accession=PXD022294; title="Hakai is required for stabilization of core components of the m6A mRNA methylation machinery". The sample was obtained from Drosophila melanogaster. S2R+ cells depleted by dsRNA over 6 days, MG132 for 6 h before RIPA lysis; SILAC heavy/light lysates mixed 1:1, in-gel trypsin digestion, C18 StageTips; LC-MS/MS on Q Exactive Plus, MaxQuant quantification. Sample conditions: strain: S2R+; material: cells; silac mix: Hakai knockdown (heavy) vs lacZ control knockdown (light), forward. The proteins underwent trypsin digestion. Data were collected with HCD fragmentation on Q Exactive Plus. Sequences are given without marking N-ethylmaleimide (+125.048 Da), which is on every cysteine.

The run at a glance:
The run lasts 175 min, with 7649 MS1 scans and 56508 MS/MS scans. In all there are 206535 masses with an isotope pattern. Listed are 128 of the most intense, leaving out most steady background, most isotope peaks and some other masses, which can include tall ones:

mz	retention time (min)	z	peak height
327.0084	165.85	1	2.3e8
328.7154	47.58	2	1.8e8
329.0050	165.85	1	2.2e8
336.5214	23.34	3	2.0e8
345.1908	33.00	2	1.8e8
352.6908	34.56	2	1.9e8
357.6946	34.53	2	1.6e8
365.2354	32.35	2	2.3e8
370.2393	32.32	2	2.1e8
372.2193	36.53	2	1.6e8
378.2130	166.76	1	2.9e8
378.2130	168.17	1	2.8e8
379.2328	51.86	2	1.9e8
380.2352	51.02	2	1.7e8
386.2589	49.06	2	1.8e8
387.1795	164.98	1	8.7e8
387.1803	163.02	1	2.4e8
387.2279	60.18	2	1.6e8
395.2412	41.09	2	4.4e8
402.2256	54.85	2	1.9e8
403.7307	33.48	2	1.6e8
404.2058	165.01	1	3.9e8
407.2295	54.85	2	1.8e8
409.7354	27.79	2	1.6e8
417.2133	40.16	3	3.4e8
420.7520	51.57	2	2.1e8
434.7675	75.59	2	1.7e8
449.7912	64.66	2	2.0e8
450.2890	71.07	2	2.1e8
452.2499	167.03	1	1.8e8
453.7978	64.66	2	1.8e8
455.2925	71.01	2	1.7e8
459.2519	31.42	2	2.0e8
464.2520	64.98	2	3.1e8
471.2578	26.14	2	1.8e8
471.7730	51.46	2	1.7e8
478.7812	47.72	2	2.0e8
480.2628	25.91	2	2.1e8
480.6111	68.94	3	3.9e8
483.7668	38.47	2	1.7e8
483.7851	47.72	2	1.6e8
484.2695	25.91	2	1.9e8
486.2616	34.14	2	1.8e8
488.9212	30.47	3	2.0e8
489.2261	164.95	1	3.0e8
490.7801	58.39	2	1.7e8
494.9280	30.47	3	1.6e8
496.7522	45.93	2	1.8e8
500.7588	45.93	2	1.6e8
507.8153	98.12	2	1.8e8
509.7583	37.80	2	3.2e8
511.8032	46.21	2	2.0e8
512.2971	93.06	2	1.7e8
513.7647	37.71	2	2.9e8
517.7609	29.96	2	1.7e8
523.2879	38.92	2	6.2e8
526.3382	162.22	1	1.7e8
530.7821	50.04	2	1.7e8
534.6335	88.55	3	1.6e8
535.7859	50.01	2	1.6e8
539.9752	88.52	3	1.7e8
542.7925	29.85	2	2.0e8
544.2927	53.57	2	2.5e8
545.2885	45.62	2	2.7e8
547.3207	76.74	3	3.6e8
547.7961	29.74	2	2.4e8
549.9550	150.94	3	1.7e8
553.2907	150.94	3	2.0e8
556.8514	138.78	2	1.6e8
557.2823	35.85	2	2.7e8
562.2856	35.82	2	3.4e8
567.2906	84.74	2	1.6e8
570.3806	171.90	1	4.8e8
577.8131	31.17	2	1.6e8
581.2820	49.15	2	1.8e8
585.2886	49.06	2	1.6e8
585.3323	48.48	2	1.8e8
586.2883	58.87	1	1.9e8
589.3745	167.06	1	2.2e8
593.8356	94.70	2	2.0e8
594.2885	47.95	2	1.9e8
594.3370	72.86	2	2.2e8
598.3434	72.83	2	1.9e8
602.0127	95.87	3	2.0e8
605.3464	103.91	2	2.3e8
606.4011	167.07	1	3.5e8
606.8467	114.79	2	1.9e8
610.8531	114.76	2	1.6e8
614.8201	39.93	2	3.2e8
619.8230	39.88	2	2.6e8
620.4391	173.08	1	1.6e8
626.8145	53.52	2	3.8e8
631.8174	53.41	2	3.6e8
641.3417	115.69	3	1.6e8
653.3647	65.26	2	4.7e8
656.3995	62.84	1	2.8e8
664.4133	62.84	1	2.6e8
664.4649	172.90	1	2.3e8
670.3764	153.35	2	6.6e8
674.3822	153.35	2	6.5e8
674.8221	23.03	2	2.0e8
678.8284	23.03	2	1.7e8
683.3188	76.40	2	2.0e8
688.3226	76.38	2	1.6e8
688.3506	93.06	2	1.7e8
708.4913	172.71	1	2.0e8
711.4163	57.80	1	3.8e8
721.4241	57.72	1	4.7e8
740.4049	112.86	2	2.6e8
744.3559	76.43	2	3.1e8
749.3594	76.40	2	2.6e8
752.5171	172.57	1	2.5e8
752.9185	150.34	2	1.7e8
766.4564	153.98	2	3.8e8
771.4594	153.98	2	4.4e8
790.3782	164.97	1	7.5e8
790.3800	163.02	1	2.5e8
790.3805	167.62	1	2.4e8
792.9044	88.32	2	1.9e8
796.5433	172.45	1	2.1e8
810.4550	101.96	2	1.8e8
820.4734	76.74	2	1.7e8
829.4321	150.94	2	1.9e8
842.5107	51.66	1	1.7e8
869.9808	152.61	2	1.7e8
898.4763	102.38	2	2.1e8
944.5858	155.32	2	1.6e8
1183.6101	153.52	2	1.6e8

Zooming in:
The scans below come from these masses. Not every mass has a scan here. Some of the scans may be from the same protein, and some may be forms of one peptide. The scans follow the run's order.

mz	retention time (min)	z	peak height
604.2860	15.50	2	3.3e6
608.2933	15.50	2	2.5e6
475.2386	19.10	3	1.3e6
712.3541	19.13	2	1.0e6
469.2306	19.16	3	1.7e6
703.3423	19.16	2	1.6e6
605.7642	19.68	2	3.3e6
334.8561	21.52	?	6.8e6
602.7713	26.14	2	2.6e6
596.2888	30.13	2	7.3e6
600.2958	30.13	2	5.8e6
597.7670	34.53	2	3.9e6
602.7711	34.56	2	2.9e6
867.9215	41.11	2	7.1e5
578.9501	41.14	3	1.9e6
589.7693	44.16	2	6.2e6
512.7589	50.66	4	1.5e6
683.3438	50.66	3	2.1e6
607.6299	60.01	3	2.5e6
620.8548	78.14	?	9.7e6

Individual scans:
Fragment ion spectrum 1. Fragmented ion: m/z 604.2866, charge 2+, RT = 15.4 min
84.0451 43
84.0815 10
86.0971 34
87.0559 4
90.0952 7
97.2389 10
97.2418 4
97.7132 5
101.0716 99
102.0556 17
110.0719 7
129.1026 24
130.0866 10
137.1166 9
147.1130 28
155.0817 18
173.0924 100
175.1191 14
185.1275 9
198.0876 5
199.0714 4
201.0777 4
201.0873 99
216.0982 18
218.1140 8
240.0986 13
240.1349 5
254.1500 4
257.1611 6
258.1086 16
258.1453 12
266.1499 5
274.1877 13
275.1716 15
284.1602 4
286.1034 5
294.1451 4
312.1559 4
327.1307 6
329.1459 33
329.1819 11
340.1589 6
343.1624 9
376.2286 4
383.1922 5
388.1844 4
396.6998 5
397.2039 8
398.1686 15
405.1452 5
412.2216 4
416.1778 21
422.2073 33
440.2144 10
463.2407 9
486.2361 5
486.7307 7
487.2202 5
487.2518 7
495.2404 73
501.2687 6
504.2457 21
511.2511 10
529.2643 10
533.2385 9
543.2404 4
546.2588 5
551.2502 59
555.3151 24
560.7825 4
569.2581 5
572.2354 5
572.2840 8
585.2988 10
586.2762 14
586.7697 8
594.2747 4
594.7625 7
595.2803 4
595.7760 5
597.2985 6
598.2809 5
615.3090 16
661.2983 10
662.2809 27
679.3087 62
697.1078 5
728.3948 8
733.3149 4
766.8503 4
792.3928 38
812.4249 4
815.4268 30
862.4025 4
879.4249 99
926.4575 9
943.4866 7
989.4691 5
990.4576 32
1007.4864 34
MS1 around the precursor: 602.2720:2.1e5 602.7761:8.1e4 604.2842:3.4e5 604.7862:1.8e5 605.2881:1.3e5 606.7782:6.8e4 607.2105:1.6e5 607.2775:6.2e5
Rank 1: AEQSLQEM(ox)QK (confident)
From: Stromal interaction molecule homolog (Stim, P83094)
Peak annotations:
- 84.05: immonium E-H2O
- 84.08: immonium K-NH3
- 86.10: immonium L/I
- 101.07: immonium Q
- 102.06: immonium E
- 129.10: y1-H2O
- 130.09: y1-NH3
- 147.11: y1
- 173.09: a2
- 198.09: int QS-H2O
- 201.09: b2
- 216.10: int QS
- 240.10: int EQ-H2O
- 257.16: y2-H2O
- 258.11: int EQ
- 258.15: y2-NH3
- 275.17: y2
- 329.15: b3
- 329.18: int QSL
- 340.16: y5²⁺
- 388.18: y6-NH3²⁺
- 396.70: y6²⁺
- 398.17: b4-H2O
- 405.15: int QEM(ox)
- 416.18: b4
- 422.21: y3
- 440.21: y7²⁺
- 487.25: y4-CH4SO
- 495.24: y8-H2O²⁺
- 501.27: a5
- 504.25: y8²⁺
- 511.25: b5-H2O
- 529.26: b5
- 533.24: y4-H2O
- 551.25: y4
- 572.28: prec-CH4SO²⁺
- 595.28: prec-H2O²⁺
- 595.78: prec-NH3²⁺
- 615.31: y5-CH4SO
- 661.30: y5-H2O
- 662.28: y5-NH3
- 679.31: y5
- 728.39: y6-CH4SO
- 792.39: y6
- 815.43: y7-CH4SO
- 862.40: y7-NH3
- 879.42: y7
- 943.49: y8-CH4SO
- 989.47: y8-H2O
- 990.46: y8-NH3
- 1007.49: y8

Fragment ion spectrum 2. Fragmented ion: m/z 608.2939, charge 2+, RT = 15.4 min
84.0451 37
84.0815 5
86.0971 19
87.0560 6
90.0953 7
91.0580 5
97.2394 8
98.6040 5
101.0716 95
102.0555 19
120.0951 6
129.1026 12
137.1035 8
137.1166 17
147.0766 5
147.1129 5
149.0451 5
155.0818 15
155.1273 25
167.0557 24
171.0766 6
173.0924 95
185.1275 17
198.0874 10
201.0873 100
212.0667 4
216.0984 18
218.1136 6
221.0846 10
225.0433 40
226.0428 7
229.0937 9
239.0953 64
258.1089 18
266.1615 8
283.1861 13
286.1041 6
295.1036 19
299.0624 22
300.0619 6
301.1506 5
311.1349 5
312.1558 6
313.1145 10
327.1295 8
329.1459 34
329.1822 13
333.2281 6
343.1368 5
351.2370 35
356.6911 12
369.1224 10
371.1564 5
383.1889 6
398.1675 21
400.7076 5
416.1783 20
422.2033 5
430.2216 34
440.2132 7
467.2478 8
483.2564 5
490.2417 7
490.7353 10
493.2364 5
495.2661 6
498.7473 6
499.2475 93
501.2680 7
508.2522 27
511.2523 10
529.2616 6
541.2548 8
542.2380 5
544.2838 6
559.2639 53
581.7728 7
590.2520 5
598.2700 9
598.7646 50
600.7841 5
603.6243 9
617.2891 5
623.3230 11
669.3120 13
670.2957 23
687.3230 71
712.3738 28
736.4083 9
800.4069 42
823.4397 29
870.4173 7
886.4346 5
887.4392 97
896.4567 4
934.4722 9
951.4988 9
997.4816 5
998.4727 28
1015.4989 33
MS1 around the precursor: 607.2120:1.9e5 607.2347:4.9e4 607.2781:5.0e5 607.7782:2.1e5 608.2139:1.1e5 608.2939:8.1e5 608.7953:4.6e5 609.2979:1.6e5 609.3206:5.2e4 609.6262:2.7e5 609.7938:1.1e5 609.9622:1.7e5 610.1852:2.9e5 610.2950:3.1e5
Against scan 1, this peptide measures about 8.01 Da heavier. The peaks in common include that scan's b2, b3, b4 and b5. Moved by the same mass: scan 1's y1 to 155.13, y2 to 283.19, y3 to 430.22, y4 to 559.26, y5 to 687.32.
Rank 1: AEQSLQEM(ox)QK(+8) (confident)
From: Stromal interaction molecule homolog (Stim, P83094)
Peak annotations:
- 84.05: immonium E-H2O
- 86.10: immonium L/I
- 101.07: immonium Q
- 102.06: immonium E
- 137.12: y1-H2O
- 155.13: y1
- 173.09: a2
- 198.09: int QS-H2O
- 201.09: b2
- 216.10: int QS
- 258.11: int EQ
- 266.16: y2-NH3
- 283.19: y2
- 301.15: a3
- 311.13: b3-H2O
- 329.15: b3
- 329.18: int QSL
- 398.17: b4-H2O
- 400.71: y6²⁺
- 416.18: b4
- 430.22: y3
- 495.27: y4-CH4SO
- 499.25: y8-H2O²⁺
- 501.27: a5
- 508.25: y8²⁺
- 511.25: b5-H2O
- 529.26: b5
- 541.25: y4-H2O
- 542.24: y4-NH3
- 559.26: y4
- 623.32: y5-CH4SO
- 669.31: y5-H2O
- 670.30: y5-NH3
- 687.32: y5
- 736.41: y6-CH4SO
- 800.41: y6
- 823.44: y7-CH4SO
- 870.42: y7-NH3
- 887.44: y7
- 951.50: y8-CH4SO
- 997.48: y8-H2O
- 998.47: y8-NH3
- 1015.50: y8

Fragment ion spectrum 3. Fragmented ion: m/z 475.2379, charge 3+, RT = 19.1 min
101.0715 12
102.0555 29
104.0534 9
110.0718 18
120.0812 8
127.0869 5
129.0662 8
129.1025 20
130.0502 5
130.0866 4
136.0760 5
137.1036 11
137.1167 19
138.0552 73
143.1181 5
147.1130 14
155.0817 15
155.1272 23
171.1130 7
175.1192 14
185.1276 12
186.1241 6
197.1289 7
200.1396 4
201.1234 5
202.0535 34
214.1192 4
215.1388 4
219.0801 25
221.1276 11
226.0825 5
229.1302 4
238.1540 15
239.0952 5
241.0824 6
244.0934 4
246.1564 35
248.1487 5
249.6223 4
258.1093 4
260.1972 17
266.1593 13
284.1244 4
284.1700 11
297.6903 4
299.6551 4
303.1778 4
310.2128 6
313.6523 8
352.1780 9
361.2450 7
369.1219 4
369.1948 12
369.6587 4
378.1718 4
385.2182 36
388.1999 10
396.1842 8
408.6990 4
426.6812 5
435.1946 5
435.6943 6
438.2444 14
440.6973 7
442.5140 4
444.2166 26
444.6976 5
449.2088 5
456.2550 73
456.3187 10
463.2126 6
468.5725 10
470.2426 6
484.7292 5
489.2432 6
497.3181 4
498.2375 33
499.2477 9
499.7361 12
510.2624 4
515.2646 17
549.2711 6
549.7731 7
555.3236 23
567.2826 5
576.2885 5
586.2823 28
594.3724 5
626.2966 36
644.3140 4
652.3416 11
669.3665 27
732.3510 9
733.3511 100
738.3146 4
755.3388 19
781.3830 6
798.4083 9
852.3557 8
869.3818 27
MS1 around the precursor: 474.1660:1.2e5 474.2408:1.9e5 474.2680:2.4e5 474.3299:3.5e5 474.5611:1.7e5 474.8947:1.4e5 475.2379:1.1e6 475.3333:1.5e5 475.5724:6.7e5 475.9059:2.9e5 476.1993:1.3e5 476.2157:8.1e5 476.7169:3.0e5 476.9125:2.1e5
Rank 1: AR(+10)MEQENVATEK(+8) (confident)
From: Stromal interaction molecule homolog (Stim, P83094)
Peak annotations:
- 101.07: immonium Q
- 102.06: immonium E
- 104.05: immonium M
- 137.12: y1-H2O
- 155.13: y1
- 221.13: b2-NH3
- 238.15: b2
- 249.62: b4²⁺
- 266.16: y2-H2O
- 284.17: y2
- 313.65: b5²⁺
- 369.19: b3
- 369.66: b6-NH3²⁺
- 378.17: b6²⁺
- 385.22: y3
- 426.68: b7-NH3²⁺
- 435.19: b7²⁺
- 438.24: y4-H2O
- 456.26: y4
- 470.24: a4
- 484.73: b8²⁺
- 498.24: b4
- 555.32: y5
- 626.30: b5
- 652.34: y6-NH3
- 669.37: y6
- 738.31: b6-NH3
- 755.34: b6
- 781.38: y7-NH3
- 798.41: y7
- 852.36: b7-NH3
- 869.38: b7

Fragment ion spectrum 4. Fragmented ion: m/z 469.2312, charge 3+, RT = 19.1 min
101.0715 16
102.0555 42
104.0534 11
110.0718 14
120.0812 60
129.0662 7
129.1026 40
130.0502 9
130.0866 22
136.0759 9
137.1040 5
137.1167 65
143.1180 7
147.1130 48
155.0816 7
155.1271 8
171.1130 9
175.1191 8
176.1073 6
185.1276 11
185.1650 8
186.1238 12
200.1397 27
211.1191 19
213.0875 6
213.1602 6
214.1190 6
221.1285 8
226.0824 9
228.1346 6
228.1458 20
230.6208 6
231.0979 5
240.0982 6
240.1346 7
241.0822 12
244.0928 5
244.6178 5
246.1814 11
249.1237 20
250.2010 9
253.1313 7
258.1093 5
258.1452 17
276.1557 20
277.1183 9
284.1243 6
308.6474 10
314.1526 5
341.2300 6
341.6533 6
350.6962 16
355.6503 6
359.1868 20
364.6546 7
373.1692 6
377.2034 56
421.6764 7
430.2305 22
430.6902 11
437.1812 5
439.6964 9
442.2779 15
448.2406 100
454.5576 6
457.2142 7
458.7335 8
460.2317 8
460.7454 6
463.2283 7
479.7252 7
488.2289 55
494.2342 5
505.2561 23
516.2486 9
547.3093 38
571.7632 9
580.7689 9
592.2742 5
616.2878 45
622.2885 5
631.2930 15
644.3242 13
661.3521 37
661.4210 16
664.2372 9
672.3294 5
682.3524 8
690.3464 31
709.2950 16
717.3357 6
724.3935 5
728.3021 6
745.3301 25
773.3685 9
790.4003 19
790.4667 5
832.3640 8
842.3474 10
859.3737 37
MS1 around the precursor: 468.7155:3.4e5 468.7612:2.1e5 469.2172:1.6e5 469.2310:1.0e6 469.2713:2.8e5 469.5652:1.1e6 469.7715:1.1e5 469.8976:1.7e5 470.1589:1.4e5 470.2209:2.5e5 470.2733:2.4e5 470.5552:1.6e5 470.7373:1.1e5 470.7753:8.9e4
Rank 1: ARMEQENVATEK (confident)
From: Stromal interaction molecule homolog (Stim, P83094)
Peak annotations:
- 101.07: immonium Q
- 102.06: immonium E
- 104.05: immonium M
- 129.10: y1-H2O
- 130.09: y1-NH3
- 143.12: int VA-CO
- 147.11: y1
- 171.11: int VA
- 186.12: int NV-CO
- 211.12: b2-NH3
- 213.09: int TE-H2O
- 214.12: int NV
- 226.08: int EN-H2O
- 228.15: b2
- 231.10: int TE
- 240.10: int EQ-H2O
- 244.09: int EN
- 244.62: b4²⁺
- 258.11: int EQ
- 258.15: y2-H2O
- 276.16: y2
- 308.65: b5²⁺
- 359.19: b3
- 364.65: b6-NH3²⁺
- 373.17: b6²⁺
- 377.20: y3
- 421.68: b7-NH3²⁺
- 430.23: y4-H2O
- 448.24: y4
- 460.23: a4
- 463.23: prec-H2O³⁺
- 479.73: b8²⁺
- 488.23: b4
- 547.31: y5
- 580.77: y10-H2O²⁺
- 616.29: b5
- 644.32: y6-NH3
- 661.35: y6
- 717.34: a6
- 728.30: b6-NH3
- 745.33: b6
- 773.37: y7-NH3
- 790.40: y7
- 842.35: b7-NH3
- 859.37: b7

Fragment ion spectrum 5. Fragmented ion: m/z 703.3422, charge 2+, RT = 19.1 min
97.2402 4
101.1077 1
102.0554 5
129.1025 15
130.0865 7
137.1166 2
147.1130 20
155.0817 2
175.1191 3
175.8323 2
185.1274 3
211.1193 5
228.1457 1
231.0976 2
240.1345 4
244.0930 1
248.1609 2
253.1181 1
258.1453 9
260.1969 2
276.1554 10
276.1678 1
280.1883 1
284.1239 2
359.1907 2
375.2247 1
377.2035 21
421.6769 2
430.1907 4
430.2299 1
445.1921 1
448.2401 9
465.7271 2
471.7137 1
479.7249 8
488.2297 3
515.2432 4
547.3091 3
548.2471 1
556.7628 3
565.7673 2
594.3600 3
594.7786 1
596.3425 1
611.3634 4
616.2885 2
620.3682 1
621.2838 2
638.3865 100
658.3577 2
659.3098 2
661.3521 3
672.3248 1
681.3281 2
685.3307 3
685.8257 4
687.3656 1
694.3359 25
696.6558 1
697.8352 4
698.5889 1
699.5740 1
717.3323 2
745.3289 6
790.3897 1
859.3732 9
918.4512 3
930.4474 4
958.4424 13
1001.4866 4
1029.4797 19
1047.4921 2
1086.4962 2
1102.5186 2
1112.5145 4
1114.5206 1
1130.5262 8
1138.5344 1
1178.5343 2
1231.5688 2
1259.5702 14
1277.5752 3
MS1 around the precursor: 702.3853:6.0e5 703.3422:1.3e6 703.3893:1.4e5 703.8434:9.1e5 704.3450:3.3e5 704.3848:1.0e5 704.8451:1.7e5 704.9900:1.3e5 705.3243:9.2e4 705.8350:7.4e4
The same neutral mass as scan 4, at another charge and at about the same time. The peaks in common include that scan's b8²⁺, y1, y2, y3, y4, y5, y6 and y7.
Rank 1: ARMEQENVATEK (confident)
From: Stromal interaction molecule homolog (Stim, P83094)
Peak annotations:
- 101.11: immonium K
- 102.06: immonium E
- 129.10: y1-H2O
- 130.09: y1-NH3
- 147.11: y1
- 211.12: b2-NH3
- 228.15: b2
- 231.10: int TE
- 244.09: int EN
- 258.15: y2-H2O
- 276.16: y2
- 359.19: b3
- 377.20: y3
- 421.68: b7-NH3²⁺
- 430.19: b7²⁺
- 430.23: y4-H2O
- 448.24: y4
- 479.72: b8²⁺
- 488.23: b4
- 515.24: b9²⁺
- 547.31: y5
- 556.76: b10-H2O²⁺
- 565.77: b10²⁺
- 616.29: b5
- 621.28: b11-H2O²⁺
- 659.31: y11-NH3²⁺
- 661.35: y6
- 694.34: prec-H2O²⁺
- 717.33: a6
- 745.33: b6
- 790.39: y7
- 859.37: b7
- 918.45: y8
- 930.45: a8
- 958.44: b8
- 1001.49: a9
- 1029.48: b9
- 1047.49: y9
- 1112.51: b10-H2O
- 1130.53: b10
- 1178.53: y10
- 1231.57: a11
- 1259.57: b11

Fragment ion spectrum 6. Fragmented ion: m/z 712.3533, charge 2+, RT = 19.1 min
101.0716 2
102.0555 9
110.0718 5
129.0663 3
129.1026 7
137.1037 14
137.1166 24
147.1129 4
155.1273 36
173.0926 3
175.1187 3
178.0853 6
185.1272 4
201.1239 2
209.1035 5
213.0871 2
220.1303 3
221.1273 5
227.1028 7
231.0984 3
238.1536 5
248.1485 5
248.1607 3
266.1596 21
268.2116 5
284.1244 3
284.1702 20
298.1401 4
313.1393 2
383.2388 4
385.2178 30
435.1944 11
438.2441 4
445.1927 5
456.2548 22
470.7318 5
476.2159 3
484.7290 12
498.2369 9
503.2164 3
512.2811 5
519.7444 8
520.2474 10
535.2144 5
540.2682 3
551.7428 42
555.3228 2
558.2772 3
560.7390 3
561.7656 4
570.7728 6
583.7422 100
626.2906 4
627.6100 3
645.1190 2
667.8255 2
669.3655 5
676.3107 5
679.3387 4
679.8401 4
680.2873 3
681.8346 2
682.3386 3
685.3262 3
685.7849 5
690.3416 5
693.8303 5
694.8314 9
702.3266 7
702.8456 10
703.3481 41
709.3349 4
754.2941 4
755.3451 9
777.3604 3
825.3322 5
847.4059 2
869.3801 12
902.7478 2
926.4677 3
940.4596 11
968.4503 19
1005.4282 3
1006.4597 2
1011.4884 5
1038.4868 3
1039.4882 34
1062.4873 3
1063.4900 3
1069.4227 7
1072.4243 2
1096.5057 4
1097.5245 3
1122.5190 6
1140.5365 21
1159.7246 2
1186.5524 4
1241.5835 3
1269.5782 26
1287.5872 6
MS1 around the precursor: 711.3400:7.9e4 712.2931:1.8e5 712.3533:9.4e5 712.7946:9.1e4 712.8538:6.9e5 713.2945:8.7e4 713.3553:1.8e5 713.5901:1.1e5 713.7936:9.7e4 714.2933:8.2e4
Same neutral mass as scan 3, at another charge and at about the same time. Recurring here: that scan's b7²⁺, b8²⁺, y1, y2, y3, y4, y5 and y6.
Rank 1: AR(+10)MEQENVATEK(+8) (confident)
From: Stromal interaction molecule homolog (Stim, P83094)
Peak annotations:
- 101.07: immonium Q
- 102.06: immonium E
- 137.12: y1-H2O
- 155.13: y1
- 173.09: int AT
- 213.09: int TE-H2O
- 221.13: b2-NH3
- 231.10: int TE
- 238.15: b2
- 266.16: y2-H2O
- 284.17: y2
- 385.22: y3
- 435.19: b7²⁺
- 438.24: y4-H2O
- 456.25: y4
- 476.22: b8-NH3²⁺
- 484.73: b8²⁺
- 498.24: b4
- 519.74: y9-NH3²⁺
- 520.25: b9²⁺
- 555.32: y5
- 561.77: b10-H2O²⁺
- 570.77: b10²⁺
- 626.29: b5
- 667.83: y11-H2O²⁺
- 669.37: y6
- 703.35: prec-H2O²⁺
- 755.35: b6
- 869.38: b7
- 926.47: y8
- 940.46: a8
- 968.45: b8
- 1011.49: a9
- 1038.49: y9-NH3
- 1039.49: b9
- 1122.52: b10-H2O
- 1140.54: b10
- 1186.55: y10
- 1241.58: a11
- 1269.58: b11

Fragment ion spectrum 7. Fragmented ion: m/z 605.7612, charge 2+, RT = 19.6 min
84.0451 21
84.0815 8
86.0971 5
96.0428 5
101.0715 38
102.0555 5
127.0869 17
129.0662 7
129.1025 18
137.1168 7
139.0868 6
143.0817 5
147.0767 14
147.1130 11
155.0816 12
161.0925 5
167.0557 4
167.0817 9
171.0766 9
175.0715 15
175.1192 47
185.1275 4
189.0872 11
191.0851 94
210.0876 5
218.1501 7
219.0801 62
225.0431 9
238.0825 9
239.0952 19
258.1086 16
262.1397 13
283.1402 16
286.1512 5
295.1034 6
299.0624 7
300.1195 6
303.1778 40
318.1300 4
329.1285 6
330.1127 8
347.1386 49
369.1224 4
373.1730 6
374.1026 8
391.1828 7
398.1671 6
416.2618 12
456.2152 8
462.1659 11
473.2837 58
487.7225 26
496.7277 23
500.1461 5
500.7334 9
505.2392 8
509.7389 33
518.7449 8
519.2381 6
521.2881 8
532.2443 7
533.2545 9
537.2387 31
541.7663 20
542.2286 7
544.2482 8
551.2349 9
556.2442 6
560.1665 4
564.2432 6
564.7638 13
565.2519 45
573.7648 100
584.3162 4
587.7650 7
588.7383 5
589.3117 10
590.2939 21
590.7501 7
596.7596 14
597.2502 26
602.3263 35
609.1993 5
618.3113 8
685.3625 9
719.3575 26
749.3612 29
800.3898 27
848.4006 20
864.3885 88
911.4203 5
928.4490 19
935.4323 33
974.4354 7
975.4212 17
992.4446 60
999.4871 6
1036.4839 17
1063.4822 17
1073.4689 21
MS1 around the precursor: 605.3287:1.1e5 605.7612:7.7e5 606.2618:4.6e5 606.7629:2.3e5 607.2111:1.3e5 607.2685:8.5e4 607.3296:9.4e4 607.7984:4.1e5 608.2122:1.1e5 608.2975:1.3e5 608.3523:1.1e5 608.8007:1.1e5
Rank 1: M(ox)AQDM(ox)EGLQR (probable)
From: Stromal interaction molecule homolog (Stim, P83094)
Peak annotations:
- 84.05: immonium E-H2O
- 86.10: immonium L/I
- 101.07: immonium Q
- 102.06: immonium E
- 155.08: b2-CH4SO
- 175.12: y1
- 191.09: a2
- 219.08: b2
- 283.14: b3-CH4SO
- 286.15: y2-NH3
- 303.18: y2
- 329.13: b3-H2O
- 330.11: b3-NH3
- 347.14: b3
- 398.17: b4-CH4SO
- 416.26: y3
- 462.17: b4
- 473.28: y4
- 487.72: y8-H2O²⁺
- 496.73: y8²⁺
- 532.24: y9²⁺
- 573.76: prec-CH4SO²⁺
- 584.32: y5-H2O
- 596.76: prec-H2O²⁺
- 597.25: prec-NH3²⁺
- 602.33: y5
- 609.20: b5
- 685.36: y6-CH4SO
- 749.36: y6
- 800.39: y7-CH4SO
- 864.39: y7
- 928.45: y8-CH4SO
- 974.44: y8-H2O
- 975.42: y8-NH3
- 992.44: y8
- 999.49: y9-CH4SO
- 1063.48: y9

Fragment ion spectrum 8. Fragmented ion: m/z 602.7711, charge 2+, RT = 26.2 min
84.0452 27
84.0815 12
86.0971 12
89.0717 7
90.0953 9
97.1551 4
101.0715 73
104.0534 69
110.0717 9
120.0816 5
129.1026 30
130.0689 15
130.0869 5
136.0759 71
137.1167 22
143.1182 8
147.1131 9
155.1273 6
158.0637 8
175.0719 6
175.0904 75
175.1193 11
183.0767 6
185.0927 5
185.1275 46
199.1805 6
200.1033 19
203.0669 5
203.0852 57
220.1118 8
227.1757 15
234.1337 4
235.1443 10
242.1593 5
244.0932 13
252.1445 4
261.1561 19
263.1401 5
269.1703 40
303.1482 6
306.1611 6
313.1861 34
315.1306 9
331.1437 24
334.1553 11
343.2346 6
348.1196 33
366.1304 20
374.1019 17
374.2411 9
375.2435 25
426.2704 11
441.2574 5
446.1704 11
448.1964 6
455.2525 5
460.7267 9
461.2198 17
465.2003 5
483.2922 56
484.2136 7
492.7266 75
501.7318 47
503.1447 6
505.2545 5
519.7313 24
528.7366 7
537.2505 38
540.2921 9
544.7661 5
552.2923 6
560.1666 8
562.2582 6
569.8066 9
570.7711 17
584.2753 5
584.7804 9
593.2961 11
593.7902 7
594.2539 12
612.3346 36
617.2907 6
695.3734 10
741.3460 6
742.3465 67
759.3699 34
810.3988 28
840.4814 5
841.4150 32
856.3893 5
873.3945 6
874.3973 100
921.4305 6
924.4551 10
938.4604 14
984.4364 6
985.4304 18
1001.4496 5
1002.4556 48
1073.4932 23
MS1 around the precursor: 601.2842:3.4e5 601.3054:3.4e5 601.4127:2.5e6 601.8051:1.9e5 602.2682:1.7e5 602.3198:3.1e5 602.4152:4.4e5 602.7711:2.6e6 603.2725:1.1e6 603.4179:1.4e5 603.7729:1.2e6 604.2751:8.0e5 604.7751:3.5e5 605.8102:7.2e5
Rank 1: MAQDM(ox)EGLQR(+10) (confident)
From: Stromal interaction molecule homolog (Stim, P83094)
Peak annotations:
- 84.05: immonium E-H2O
- 86.10: immonium L/I
- 101.07: immonium Q
- 104.05: immonium M
- 175.09: a2
- 185.13: y1
- 200.10: int AQ
- 203.09: b2
- 244.09: int QD
- 303.15: a3
- 313.19: y2
- 315.13: int AQD
- 331.14: b3
- 426.27: y3
- 446.17: b4
- 483.29: y4
- 492.73: y8-H2O²⁺
- 501.73: y8²⁺
- 505.25: y9-CH4SO²⁺
- 528.74: y9-NH3²⁺
- 537.25: y9²⁺
- 570.77: prec-CH4SO²⁺
- 594.25: prec-NH3²⁺
- 612.33: y5
- 695.37: y6-CH4SO
- 742.35: y6-NH3
- 759.37: y6
- 810.40: y7-CH4SO
- 856.39: y7-H2O
- 874.40: y7
- 938.46: y8-CH4SO
- 984.44: y8-H2O
- 985.43: y8-NH3
- 1002.46: y8
- 1073.49: y9

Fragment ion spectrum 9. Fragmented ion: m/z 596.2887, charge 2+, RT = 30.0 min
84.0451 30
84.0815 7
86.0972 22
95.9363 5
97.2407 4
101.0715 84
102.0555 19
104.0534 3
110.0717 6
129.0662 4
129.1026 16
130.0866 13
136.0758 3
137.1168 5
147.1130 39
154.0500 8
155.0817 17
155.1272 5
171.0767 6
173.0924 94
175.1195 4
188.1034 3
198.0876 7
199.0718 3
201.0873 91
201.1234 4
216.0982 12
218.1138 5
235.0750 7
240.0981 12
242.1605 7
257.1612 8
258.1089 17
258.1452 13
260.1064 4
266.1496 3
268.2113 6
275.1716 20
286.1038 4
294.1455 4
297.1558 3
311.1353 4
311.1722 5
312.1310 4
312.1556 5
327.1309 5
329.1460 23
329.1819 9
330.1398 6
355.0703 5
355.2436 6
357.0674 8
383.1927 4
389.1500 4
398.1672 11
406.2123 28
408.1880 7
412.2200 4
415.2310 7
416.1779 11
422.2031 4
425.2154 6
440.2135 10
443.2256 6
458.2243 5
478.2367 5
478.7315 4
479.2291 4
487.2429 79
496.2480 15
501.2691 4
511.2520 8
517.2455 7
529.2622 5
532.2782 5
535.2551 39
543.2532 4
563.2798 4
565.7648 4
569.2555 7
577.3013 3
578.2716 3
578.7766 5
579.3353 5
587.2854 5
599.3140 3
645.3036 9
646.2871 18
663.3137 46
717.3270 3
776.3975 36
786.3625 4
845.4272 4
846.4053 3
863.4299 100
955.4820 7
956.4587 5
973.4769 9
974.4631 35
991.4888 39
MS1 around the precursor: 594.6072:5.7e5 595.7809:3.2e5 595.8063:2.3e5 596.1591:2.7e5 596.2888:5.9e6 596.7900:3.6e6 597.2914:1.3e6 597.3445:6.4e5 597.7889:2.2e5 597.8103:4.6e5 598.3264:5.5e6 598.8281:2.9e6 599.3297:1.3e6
Against scan 1, this peptide measures about 16.00 Da lighter. The peaks in common include that scan's b2, b3, b4, b5, y1 and y2. Shifted by that mass: that scan's y3 to 406.21, y4 to 535.26, y5 to 663.31, y6 to 776.40, y7 to 863.43.
Rank 1: AEQSLQEMQK (confident)
From: Stromal interaction molecule homolog (Stim, P83094)
Peak annotations:
- 84.05: immonium E-H2O
- 84.08: immonium K-NH3
- 86.10: immonium L/I
- 101.07: immonium Q
- 102.06: immonium E
- 104.05: immonium M
- 129.10: y1-H2O
- 130.09: y1-NH3
- 147.11: y1
- 173.09: a2
- 188.10: int QS-CO
- 198.09: int QS-H2O
- 201.09: b2
- 201.12: int SL
- 216.10: int QS
- 240.10: int EQ-H2O
- 257.16: y2-H2O
- 258.11: int EQ
- 258.15: y2-NH3
- 260.11: int MQ
- 275.17: y2
- 311.14: b3-H2O
- 311.17: int QSL-H2O
- 329.15: b3
- 329.18: int QSL
- 389.15: int QEM
- 398.17: b4-H2O
- 406.21: y3
- 416.18: b4
- 458.22: int EQSL
- 487.24: y8-H2O²⁺
- 496.25: y8²⁺
- 501.27: a5
- 511.25: b5-H2O
- 517.25: y4-H2O
- 529.26: b5
- 535.26: y4
- 587.29: prec-H2O²⁺
- 645.30: y5-H2O
- 646.29: y5-NH3
- 663.31: y5
- 776.40: y6
- 786.36: b7
- 845.43: y7-H2O
- 846.41: y7-NH3
- 863.43: y7
- 973.48: y8-H2O
- 974.46: y8-NH3
- 991.49: y8

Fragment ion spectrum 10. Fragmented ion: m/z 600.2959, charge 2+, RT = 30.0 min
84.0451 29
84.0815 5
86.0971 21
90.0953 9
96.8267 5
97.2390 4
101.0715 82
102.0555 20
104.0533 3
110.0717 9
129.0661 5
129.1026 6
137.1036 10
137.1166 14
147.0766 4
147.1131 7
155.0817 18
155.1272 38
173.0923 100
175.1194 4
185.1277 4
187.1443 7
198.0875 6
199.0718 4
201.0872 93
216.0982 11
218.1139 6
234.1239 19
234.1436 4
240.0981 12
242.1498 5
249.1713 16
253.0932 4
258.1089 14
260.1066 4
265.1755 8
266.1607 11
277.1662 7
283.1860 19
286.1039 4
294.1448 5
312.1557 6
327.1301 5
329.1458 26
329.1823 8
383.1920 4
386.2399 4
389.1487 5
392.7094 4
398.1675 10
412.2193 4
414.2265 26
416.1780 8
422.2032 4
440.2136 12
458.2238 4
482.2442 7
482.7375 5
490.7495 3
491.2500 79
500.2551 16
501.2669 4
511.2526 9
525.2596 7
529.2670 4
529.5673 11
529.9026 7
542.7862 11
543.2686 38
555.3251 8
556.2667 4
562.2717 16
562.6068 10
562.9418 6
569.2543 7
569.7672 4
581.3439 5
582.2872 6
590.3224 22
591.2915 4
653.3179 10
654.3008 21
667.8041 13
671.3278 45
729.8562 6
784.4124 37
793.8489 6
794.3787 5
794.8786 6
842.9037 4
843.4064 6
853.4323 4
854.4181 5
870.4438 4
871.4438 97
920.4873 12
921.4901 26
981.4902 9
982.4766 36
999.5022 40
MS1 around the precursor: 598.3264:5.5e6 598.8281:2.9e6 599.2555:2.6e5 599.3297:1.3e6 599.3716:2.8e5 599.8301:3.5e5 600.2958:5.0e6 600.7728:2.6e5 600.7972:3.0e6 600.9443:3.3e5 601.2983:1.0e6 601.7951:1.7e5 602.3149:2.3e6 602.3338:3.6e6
Relative to scan 9, this peptide measures about 8.01 Da heavier. The peaks in common include that scan's b2, b3, b4 and b5. Moved by the same mass: that scan's y1 to 155.13, y2 to 283.19, y3 to 414.23, y4 to 543.27, y5 to 671.33.
Rank 1: AEQSLQEMQK(+8) (confident)
From: Stromal interaction molecule homolog (Stim, P83094)
Peak annotations:
- 84.05: immonium E-H2O
- 86.10: immonium L/I
- 101.07: immonium Q
- 102.06: immonium E
- 104.05: immonium M
- 137.12: y1-H2O
- 155.13: y1
- 173.09: a2
- 198.09: int QS-H2O
- 201.09: b2
- 216.10: int QS
- 240.10: int EQ-H2O
- 242.15: int LQ
- 258.11: int EQ
- 260.11: int MQ
- 265.18: y2-H2O
- 266.16: y2-NH3
- 283.19: y2
- 329.15: b3
- 329.18: int QSL
- 389.15: int QEM
- 392.71: y6²⁺
- 398.17: b4-H2O
- 414.23: y3
- 416.18: b4
- 458.22: int EQSL
- 491.25: y8-H2O²⁺
- 500.26: y8²⁺
- 501.27: a5
- 511.25: b5-H2O
- 525.26: y4-H2O
- 529.27: b5
- 543.27: y4
- 556.27: y9-NH3²⁺
- 591.29: prec-H2O²⁺
- 653.32: y5-H2O
- 654.30: y5-NH3
- 671.33: y5
- 784.41: y6
- 853.43: y7-H2O
- 854.42: y7-NH3
- 871.44: y7
- 981.49: y8-H2O
- 982.48: y8-NH3
- 999.50: y8

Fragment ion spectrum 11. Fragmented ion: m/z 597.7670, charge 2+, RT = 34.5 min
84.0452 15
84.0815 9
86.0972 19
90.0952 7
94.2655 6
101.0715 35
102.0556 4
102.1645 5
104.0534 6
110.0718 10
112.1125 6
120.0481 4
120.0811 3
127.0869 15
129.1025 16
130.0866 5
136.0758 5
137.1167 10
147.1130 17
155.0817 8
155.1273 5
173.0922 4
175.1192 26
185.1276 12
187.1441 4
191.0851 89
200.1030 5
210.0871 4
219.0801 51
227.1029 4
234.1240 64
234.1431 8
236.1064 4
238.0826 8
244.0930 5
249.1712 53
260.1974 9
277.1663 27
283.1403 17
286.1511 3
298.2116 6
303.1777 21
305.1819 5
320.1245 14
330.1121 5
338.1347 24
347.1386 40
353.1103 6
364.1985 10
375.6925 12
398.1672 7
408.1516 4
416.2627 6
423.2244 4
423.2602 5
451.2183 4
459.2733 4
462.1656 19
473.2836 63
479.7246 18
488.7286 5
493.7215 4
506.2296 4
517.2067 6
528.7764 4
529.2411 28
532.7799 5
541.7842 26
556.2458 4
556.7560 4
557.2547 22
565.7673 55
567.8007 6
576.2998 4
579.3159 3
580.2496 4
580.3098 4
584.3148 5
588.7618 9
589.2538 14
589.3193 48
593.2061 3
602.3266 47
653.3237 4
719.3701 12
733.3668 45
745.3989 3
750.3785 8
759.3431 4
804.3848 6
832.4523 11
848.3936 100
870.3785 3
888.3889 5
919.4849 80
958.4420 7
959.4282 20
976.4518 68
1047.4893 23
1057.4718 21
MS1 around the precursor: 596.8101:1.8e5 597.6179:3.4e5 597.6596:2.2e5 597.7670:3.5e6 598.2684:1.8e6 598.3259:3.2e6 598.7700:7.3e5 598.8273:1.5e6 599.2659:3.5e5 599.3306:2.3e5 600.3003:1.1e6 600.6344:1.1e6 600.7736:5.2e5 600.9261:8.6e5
Relative to scan 7, the neutral mass is about 15.99 Da lighter. Shared peaks include scan 7's b2, b3, b4, y1, y2, y3, y4 and y5. Moved by the same mass, divided by the ion's charge: that scan's b5 to 593.21, y6 to 733.37, y7 to 848.39, y8 to 976.45, y8²⁺ to 488.73.
Rank 1: M(ox)AQDMEGLQR (confident)
From: Stromal interaction molecule homolog (Stim, P83094)
Peak annotations:
- 84.05: immonium E-H2O
- 86.10: immonium L/I
- 101.07: immonium Q
- 102.06: immonium E
- 104.05: immonium M
- 120.05: a1
- 155.08: b2-CH4SO
- 175.12: y1
- 191.09: a2
- 200.10: int AQ
- 219.08: b2
- 244.09: int QD
- 283.14: b3-CH4SO
- 286.15: y2-NH3
- 303.18: y2
- 330.11: b3-NH3
- 347.14: b3
- 398.17: b4-CH4SO
- 416.26: y3
- 462.17: b4
- 473.28: y4
- 479.72: y8-H2O²⁺
- 488.73: y8²⁺
- 565.77: prec-CH4SO²⁺
- 584.31: y5-H2O
- 588.76: prec-H2O²⁺
- 589.25: prec-NH3²⁺
- 593.21: b5
- 602.33: y5
- 733.37: y6
- 848.39: y7
- 958.44: y8-H2O
- 959.43: y8-NH3
- 976.45: y8
- 1047.49: y9

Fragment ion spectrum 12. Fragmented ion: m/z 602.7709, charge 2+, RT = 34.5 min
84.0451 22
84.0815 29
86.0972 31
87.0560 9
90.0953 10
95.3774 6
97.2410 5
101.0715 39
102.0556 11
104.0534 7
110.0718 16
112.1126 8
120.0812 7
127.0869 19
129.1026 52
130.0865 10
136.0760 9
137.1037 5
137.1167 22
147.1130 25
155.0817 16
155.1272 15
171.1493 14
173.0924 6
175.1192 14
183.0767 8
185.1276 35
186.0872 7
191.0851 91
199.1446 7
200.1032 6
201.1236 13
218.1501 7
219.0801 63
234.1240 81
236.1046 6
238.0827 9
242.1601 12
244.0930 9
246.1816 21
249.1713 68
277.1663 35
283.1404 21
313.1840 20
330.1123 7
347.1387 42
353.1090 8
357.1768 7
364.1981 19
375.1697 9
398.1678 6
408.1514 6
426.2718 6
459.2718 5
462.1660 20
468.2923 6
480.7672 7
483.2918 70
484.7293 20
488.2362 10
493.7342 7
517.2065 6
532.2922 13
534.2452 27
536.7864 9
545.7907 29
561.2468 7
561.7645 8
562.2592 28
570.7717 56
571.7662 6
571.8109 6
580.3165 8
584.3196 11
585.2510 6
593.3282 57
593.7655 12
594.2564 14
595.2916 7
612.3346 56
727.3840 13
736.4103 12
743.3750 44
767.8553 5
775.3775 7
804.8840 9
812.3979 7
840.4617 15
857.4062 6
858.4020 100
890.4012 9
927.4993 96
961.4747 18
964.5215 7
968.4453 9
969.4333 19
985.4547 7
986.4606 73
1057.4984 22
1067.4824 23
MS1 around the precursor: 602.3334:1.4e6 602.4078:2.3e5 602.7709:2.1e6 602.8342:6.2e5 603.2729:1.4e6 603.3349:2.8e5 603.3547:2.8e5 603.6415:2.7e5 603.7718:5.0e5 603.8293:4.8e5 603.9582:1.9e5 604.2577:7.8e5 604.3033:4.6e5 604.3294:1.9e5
The same precursor as scan 8, but 8 min later. A modification may sit on another residue here, which would move the fragments between the two sites. The peaks in common include scan 8's y1, y2, y3, y4 and y5.
Rank 1: M(ox)AQDMEGLQR(+10) (confident)
From: Stromal interaction molecule homolog (Stim, P83094)
Peak annotations:
- 84.05: immonium E-H2O
- 86.10: immonium L/I
- 101.07: immonium Q
- 102.06: immonium E
- 104.05: immonium M
- 155.08: b2-CH4SO
- 185.13: y1
- 191.09: a2
- 219.08: b2
- 283.14: b3-CH4SO
- 313.18: y2
- 330.11: b3-NH3
- 347.14: b3
- 398.17: b4-CH4SO
- 426.27: y3
- 462.17: b4
- 483.29: y4
- 484.73: y8-H2O²⁺
- 493.73: y8²⁺
- 570.77: prec-CH4SO²⁺
- 593.77: prec-H2O²⁺
- 594.26: prec-NH3²⁺
- 612.33: y5
- 743.38: y6
- 858.40: y7
- 968.45: y8-H2O
- 969.43: y8-NH3
- 986.46: y8
- 1057.50: y9

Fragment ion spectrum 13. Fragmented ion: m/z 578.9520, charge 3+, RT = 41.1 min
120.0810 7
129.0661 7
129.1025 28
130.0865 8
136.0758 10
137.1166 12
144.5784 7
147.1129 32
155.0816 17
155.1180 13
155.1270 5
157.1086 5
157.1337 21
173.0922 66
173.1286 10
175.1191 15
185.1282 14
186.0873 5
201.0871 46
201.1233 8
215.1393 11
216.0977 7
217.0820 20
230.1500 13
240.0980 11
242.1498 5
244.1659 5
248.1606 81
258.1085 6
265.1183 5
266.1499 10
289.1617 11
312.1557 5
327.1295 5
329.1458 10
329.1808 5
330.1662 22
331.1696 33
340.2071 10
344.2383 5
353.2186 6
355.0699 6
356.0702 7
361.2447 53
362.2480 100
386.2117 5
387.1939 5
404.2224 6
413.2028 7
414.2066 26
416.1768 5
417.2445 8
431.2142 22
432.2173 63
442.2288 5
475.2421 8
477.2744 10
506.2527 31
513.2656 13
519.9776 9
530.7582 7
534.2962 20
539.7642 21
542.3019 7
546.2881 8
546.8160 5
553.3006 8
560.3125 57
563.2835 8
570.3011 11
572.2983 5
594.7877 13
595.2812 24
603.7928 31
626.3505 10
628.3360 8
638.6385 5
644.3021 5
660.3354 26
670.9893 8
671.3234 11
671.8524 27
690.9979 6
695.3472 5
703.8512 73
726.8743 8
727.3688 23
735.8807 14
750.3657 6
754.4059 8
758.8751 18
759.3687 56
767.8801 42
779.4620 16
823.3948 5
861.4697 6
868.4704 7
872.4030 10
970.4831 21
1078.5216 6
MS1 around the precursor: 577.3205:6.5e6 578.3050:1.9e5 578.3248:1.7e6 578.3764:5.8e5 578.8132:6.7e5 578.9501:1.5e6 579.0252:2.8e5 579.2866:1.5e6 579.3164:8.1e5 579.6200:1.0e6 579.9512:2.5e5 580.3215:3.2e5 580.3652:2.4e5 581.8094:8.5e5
Against scan 1, the neutral mass is about 527.28 Da heavier. Shared peaks include that scan's b2, b3 and b4. Moved by the same mass, divided by the ion's charge: scan 1's y4 to 1078.52 (y8 here), y5²⁺ to 603.79 (y9²⁺ here), y6²⁺ to 660.34 (y10²⁺ here), y7²⁺ to 703.85 (y11²⁺ here), y8²⁺ to 767.88 (y12²⁺ here).
Rank 1: AEQSLQEM(ox)QKELER (confident)
From: Stromal interaction molecule homolog (Stim, P83094)
Peak annotations:
- 157.11: y1-H2O
- 173.09: a2
- 175.12: y1
- 201.09: b2
- 329.15: b3
- 329.18: y5-NH3²⁺
- 416.18: b4
- 417.24: y3
- 475.24: y7²⁺
- 530.76: y8-H2O²⁺
- 539.76: y8²⁺
- 546.29: y4
- 594.79: y9-H2O²⁺
- 595.28: b10²⁺
- 603.79: y9²⁺
- 628.34: y10-CH4SO²⁺
- 660.34: y10²⁺
- 671.85: y11-CH4SO²⁺
- 703.85: y11²⁺
- 735.88: y12-CH4SO²⁺
- 758.88: y12-H2O²⁺
- 759.37: y12-NH3²⁺
- 767.88: y12²⁺
- 823.39: y13-H2O²⁺
- 1078.52: y8

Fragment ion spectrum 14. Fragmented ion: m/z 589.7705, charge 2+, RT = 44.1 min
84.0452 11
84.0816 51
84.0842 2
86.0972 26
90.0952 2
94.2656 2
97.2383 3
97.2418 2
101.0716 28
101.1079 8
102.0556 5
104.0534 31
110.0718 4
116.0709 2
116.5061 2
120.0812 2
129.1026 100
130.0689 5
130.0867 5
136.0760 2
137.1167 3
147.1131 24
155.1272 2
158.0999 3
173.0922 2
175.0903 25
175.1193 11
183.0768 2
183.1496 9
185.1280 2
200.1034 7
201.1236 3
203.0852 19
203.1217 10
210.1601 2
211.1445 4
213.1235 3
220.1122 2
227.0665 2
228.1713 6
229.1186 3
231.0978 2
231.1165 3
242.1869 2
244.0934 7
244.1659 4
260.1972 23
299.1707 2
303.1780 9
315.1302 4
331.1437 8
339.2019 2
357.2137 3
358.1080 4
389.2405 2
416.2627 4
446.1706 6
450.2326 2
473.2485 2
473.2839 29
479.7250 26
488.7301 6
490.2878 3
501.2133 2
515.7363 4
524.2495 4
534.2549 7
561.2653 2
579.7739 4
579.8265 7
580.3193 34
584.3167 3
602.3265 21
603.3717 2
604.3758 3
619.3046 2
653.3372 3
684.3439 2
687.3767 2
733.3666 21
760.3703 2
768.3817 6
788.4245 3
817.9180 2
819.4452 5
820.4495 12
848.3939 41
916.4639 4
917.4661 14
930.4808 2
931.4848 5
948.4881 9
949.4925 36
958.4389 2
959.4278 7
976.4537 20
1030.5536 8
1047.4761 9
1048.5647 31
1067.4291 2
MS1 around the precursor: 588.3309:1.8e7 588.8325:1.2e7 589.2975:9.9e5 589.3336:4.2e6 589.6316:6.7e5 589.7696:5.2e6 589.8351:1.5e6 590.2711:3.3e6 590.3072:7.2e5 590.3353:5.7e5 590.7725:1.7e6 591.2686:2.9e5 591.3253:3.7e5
Relative to scan 11, this peptide measures about 15.99 Da lighter. The peaks in common include scan 11's y2, y3, y4, y5, y6, y7, y8 and y8²⁺. Shifted by that mass: scan 11's b2 to 203.09, b3 to 331.14, b4 to 446.17.
Rank 1: MAQDMEGLQR (confident)
From: Stromal interaction molecule homolog (Stim, P83094)
Peak annotations:
- 84.05: immonium E-H2O
- 86.10: immonium L/I
- 101.07: immonium Q
- 102.06: immonium E
- 104.05: immonium M
- 175.09: a2
- 175.12: y1
- 203.09: b2
- 299.17: int GLQ
- 303.18: y2
- 315.13: int AQD
- 331.14: b3
- 416.26: y3
- 446.17: b4
- 473.28: y4
- 479.73: y8-H2O²⁺
- 488.73: y8²⁺
- 515.74: y9-NH3²⁺
- 524.25: y9²⁺
- 584.32: y5-H2O
- 602.33: y5
- 733.37: y6
- 848.39: y7
- 958.44: y8-H2O
- 959.43: y8-NH3
- 976.45: y8
Likely also present: KVESELTELK/2 at m/z 588.33, with y1 147.11, b2 228.17, y2 260.20, b3 357.21, y3 389.24, y4 490.29, y5 603.37, y7 819.45, b8 916.46, y8 948.49

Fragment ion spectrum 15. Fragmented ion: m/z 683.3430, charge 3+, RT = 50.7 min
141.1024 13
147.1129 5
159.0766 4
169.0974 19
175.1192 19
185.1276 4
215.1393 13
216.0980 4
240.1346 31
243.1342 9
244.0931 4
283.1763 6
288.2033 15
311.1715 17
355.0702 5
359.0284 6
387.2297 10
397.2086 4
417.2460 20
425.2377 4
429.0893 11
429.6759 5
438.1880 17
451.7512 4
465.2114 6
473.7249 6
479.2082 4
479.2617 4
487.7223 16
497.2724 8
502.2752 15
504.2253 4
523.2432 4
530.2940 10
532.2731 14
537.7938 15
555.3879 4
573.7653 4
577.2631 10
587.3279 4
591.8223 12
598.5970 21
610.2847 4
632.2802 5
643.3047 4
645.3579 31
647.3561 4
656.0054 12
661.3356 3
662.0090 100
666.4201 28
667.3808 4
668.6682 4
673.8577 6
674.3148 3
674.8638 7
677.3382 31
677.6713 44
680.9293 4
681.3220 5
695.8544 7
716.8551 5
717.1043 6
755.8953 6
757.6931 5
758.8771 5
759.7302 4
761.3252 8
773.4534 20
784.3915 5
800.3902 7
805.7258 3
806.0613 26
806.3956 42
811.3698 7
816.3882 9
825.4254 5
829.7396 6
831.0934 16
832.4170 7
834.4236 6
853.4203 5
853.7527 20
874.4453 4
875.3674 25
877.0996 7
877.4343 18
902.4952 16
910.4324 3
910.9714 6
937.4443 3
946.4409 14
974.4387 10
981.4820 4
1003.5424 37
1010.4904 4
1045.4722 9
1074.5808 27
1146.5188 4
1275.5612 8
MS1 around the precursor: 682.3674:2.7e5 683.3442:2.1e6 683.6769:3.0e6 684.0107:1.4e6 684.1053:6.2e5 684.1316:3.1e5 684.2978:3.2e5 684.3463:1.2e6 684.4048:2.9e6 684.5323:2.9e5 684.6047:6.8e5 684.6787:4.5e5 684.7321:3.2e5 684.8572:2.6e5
Rank 1: ARM(ox)EQENVATEKLDLER (confident)
From: Stromal interaction molecule homolog (Stim, P83094)
Peak annotations:
- 175.12: y1
- 387.23: y6²⁺
- 417.25: y3
- 429.68: b7-NH3²⁺
- 438.19: b7²⁺
- 451.75: y7²⁺
- 479.21: b8-NH3²⁺
- 487.72: b8²⁺
- 502.28: y8²⁺
- 504.23: b4
- 523.24: b9²⁺
- 532.27: y4
- 537.79: y9²⁺
- 573.77: b10²⁺
- 587.33: y10²⁺
- 632.28: b5
- 645.36: y5
- 662.01: prec-CH4SO³⁺
- 677.34: prec-H2O³⁺
- 677.67: prec-NH3³⁺
- 758.88: b13²⁺
- 761.33: b6
- 773.45: y6
- 811.37: b7-CH4SO
- 816.39: b14²⁺
- 875.37: b7
- 902.50: y7
- 910.43: b8-CH4SO
- 937.44: b16²⁺
- 946.44: a8
- 974.44: b8
- 981.48: b9-CH4SO
- 1003.54: y8
- 1045.47: b9
- 1074.58: y9
- 1146.52: b10
- 1275.56: b11

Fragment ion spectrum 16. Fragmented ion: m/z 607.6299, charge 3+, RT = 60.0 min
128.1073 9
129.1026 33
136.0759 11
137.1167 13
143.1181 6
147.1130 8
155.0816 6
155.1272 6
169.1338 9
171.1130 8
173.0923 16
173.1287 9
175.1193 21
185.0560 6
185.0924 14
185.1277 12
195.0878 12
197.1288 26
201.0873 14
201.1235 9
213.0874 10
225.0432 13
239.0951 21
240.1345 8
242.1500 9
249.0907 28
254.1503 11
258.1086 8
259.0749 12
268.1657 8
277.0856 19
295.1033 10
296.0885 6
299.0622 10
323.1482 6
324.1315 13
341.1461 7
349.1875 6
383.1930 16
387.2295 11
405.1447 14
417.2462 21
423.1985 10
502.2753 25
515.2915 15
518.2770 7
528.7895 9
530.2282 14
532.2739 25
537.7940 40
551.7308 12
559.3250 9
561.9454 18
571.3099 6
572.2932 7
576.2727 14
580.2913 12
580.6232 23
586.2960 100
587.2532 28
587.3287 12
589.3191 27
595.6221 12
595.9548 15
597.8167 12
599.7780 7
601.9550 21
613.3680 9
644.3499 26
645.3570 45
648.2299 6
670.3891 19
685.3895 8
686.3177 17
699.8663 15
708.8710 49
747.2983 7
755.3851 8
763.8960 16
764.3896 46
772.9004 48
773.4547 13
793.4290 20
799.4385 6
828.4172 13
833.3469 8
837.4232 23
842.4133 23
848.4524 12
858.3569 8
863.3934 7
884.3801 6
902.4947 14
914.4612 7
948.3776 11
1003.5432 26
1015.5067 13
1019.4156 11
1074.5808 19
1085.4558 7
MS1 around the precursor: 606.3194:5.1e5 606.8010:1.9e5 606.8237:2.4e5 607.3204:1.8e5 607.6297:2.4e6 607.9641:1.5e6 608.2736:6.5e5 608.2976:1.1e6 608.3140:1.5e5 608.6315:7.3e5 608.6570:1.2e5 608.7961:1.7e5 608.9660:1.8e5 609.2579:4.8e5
Relative to scan 15, the neutral mass is about 227.14 Da lighter. Recurring here: that scan's y6, y6²⁺, y7, y8, y8²⁺, y9, y9²⁺ and y10²⁺. Moved by the same mass: scan 15's b4 to 277.09 (b2 here), b5 to 405.14 (b3 here), b7 to 648.23 (b5 here), b8 to 747.30 (b6 here).
Rank 1: M(ox)EQENVATEKLDLER (confident)
From: Stromal interaction molecule homolog (Stim, P83094)
Peak annotations:
- 175.12: y1
- 213.09: b2-CH4SO
- 249.09: a2
- 259.07: b2-H2O
- 277.09: b2
- 341.15: b3-CH4SO
- 387.23: y6²⁺
- 405.14: b3
- 417.25: y3
- 502.28: y8²⁺
- 528.79: y9-H2O²⁺
- 532.27: y4
- 537.79: y9²⁺
- 586.30: prec-CH4SO³⁺
- 587.33: y10²⁺
- 601.96: prec-NH3³⁺
- 644.35: y11²⁺
- 645.36: y5
- 648.23: b5
- 699.87: y12-H2O²⁺
- 708.87: y12²⁺
- 747.30: b6
- 763.90: y13-H2O²⁺
- 764.39: y13-NH3²⁺
- 772.90: y13²⁺
- 773.45: y6
- 828.42: y14-H2O²⁺
- 837.42: y14²⁺
- 902.49: y7
- 1003.54: y8
- 1074.58: y9

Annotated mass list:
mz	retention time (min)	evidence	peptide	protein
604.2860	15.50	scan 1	AEQSLQEM(ox)QK	Stim
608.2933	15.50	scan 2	AEQSLQEM(ox)QK(+8)	Stim
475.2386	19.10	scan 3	AR(+10)MEQENVATEK(+8)	Stim
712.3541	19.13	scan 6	AR(+10)MEQENVATEK(+8)	Stim
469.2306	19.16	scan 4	ARMEQENVATEK	Stim
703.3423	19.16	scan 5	ARMEQENVATEK	Stim
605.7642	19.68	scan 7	M(ox)AQDM(ox)EGLQR	Stim
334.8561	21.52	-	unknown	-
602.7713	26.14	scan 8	MAQDM(ox)EGLQR(+10)	Stim
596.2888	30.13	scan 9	AEQSLQEMQK	Stim
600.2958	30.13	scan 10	AEQSLQEMQK(+8)	Stim
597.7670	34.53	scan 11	M(ox)AQDMEGLQR	Stim
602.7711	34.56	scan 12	M(ox)AQDMEGLQR(+10)	Stim
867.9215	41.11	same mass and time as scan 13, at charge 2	AEQSLQEM(ox)QKELER	Stim
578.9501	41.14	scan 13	AEQSLQEM(ox)QKELER	Stim
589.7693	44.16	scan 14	MAQDMEGLQR	Stim
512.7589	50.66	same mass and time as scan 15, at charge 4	ARM(ox)EQENVATEKLDLER	Stim
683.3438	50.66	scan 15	ARM(ox)EQENVATEKLDLER	Stim
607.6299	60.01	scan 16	M(ox)EQENVATEKLDLER	Stim
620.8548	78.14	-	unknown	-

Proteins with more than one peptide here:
- Scans 1, 2, 3, 4, 5, 6, 7, 8, 9, 10, 11, 12, 13, 14, 15 and 16: 6 peptides of Stromal interaction molecule homolog (Stim, P83094). These scans cover residues 324-364 of its 570 residues.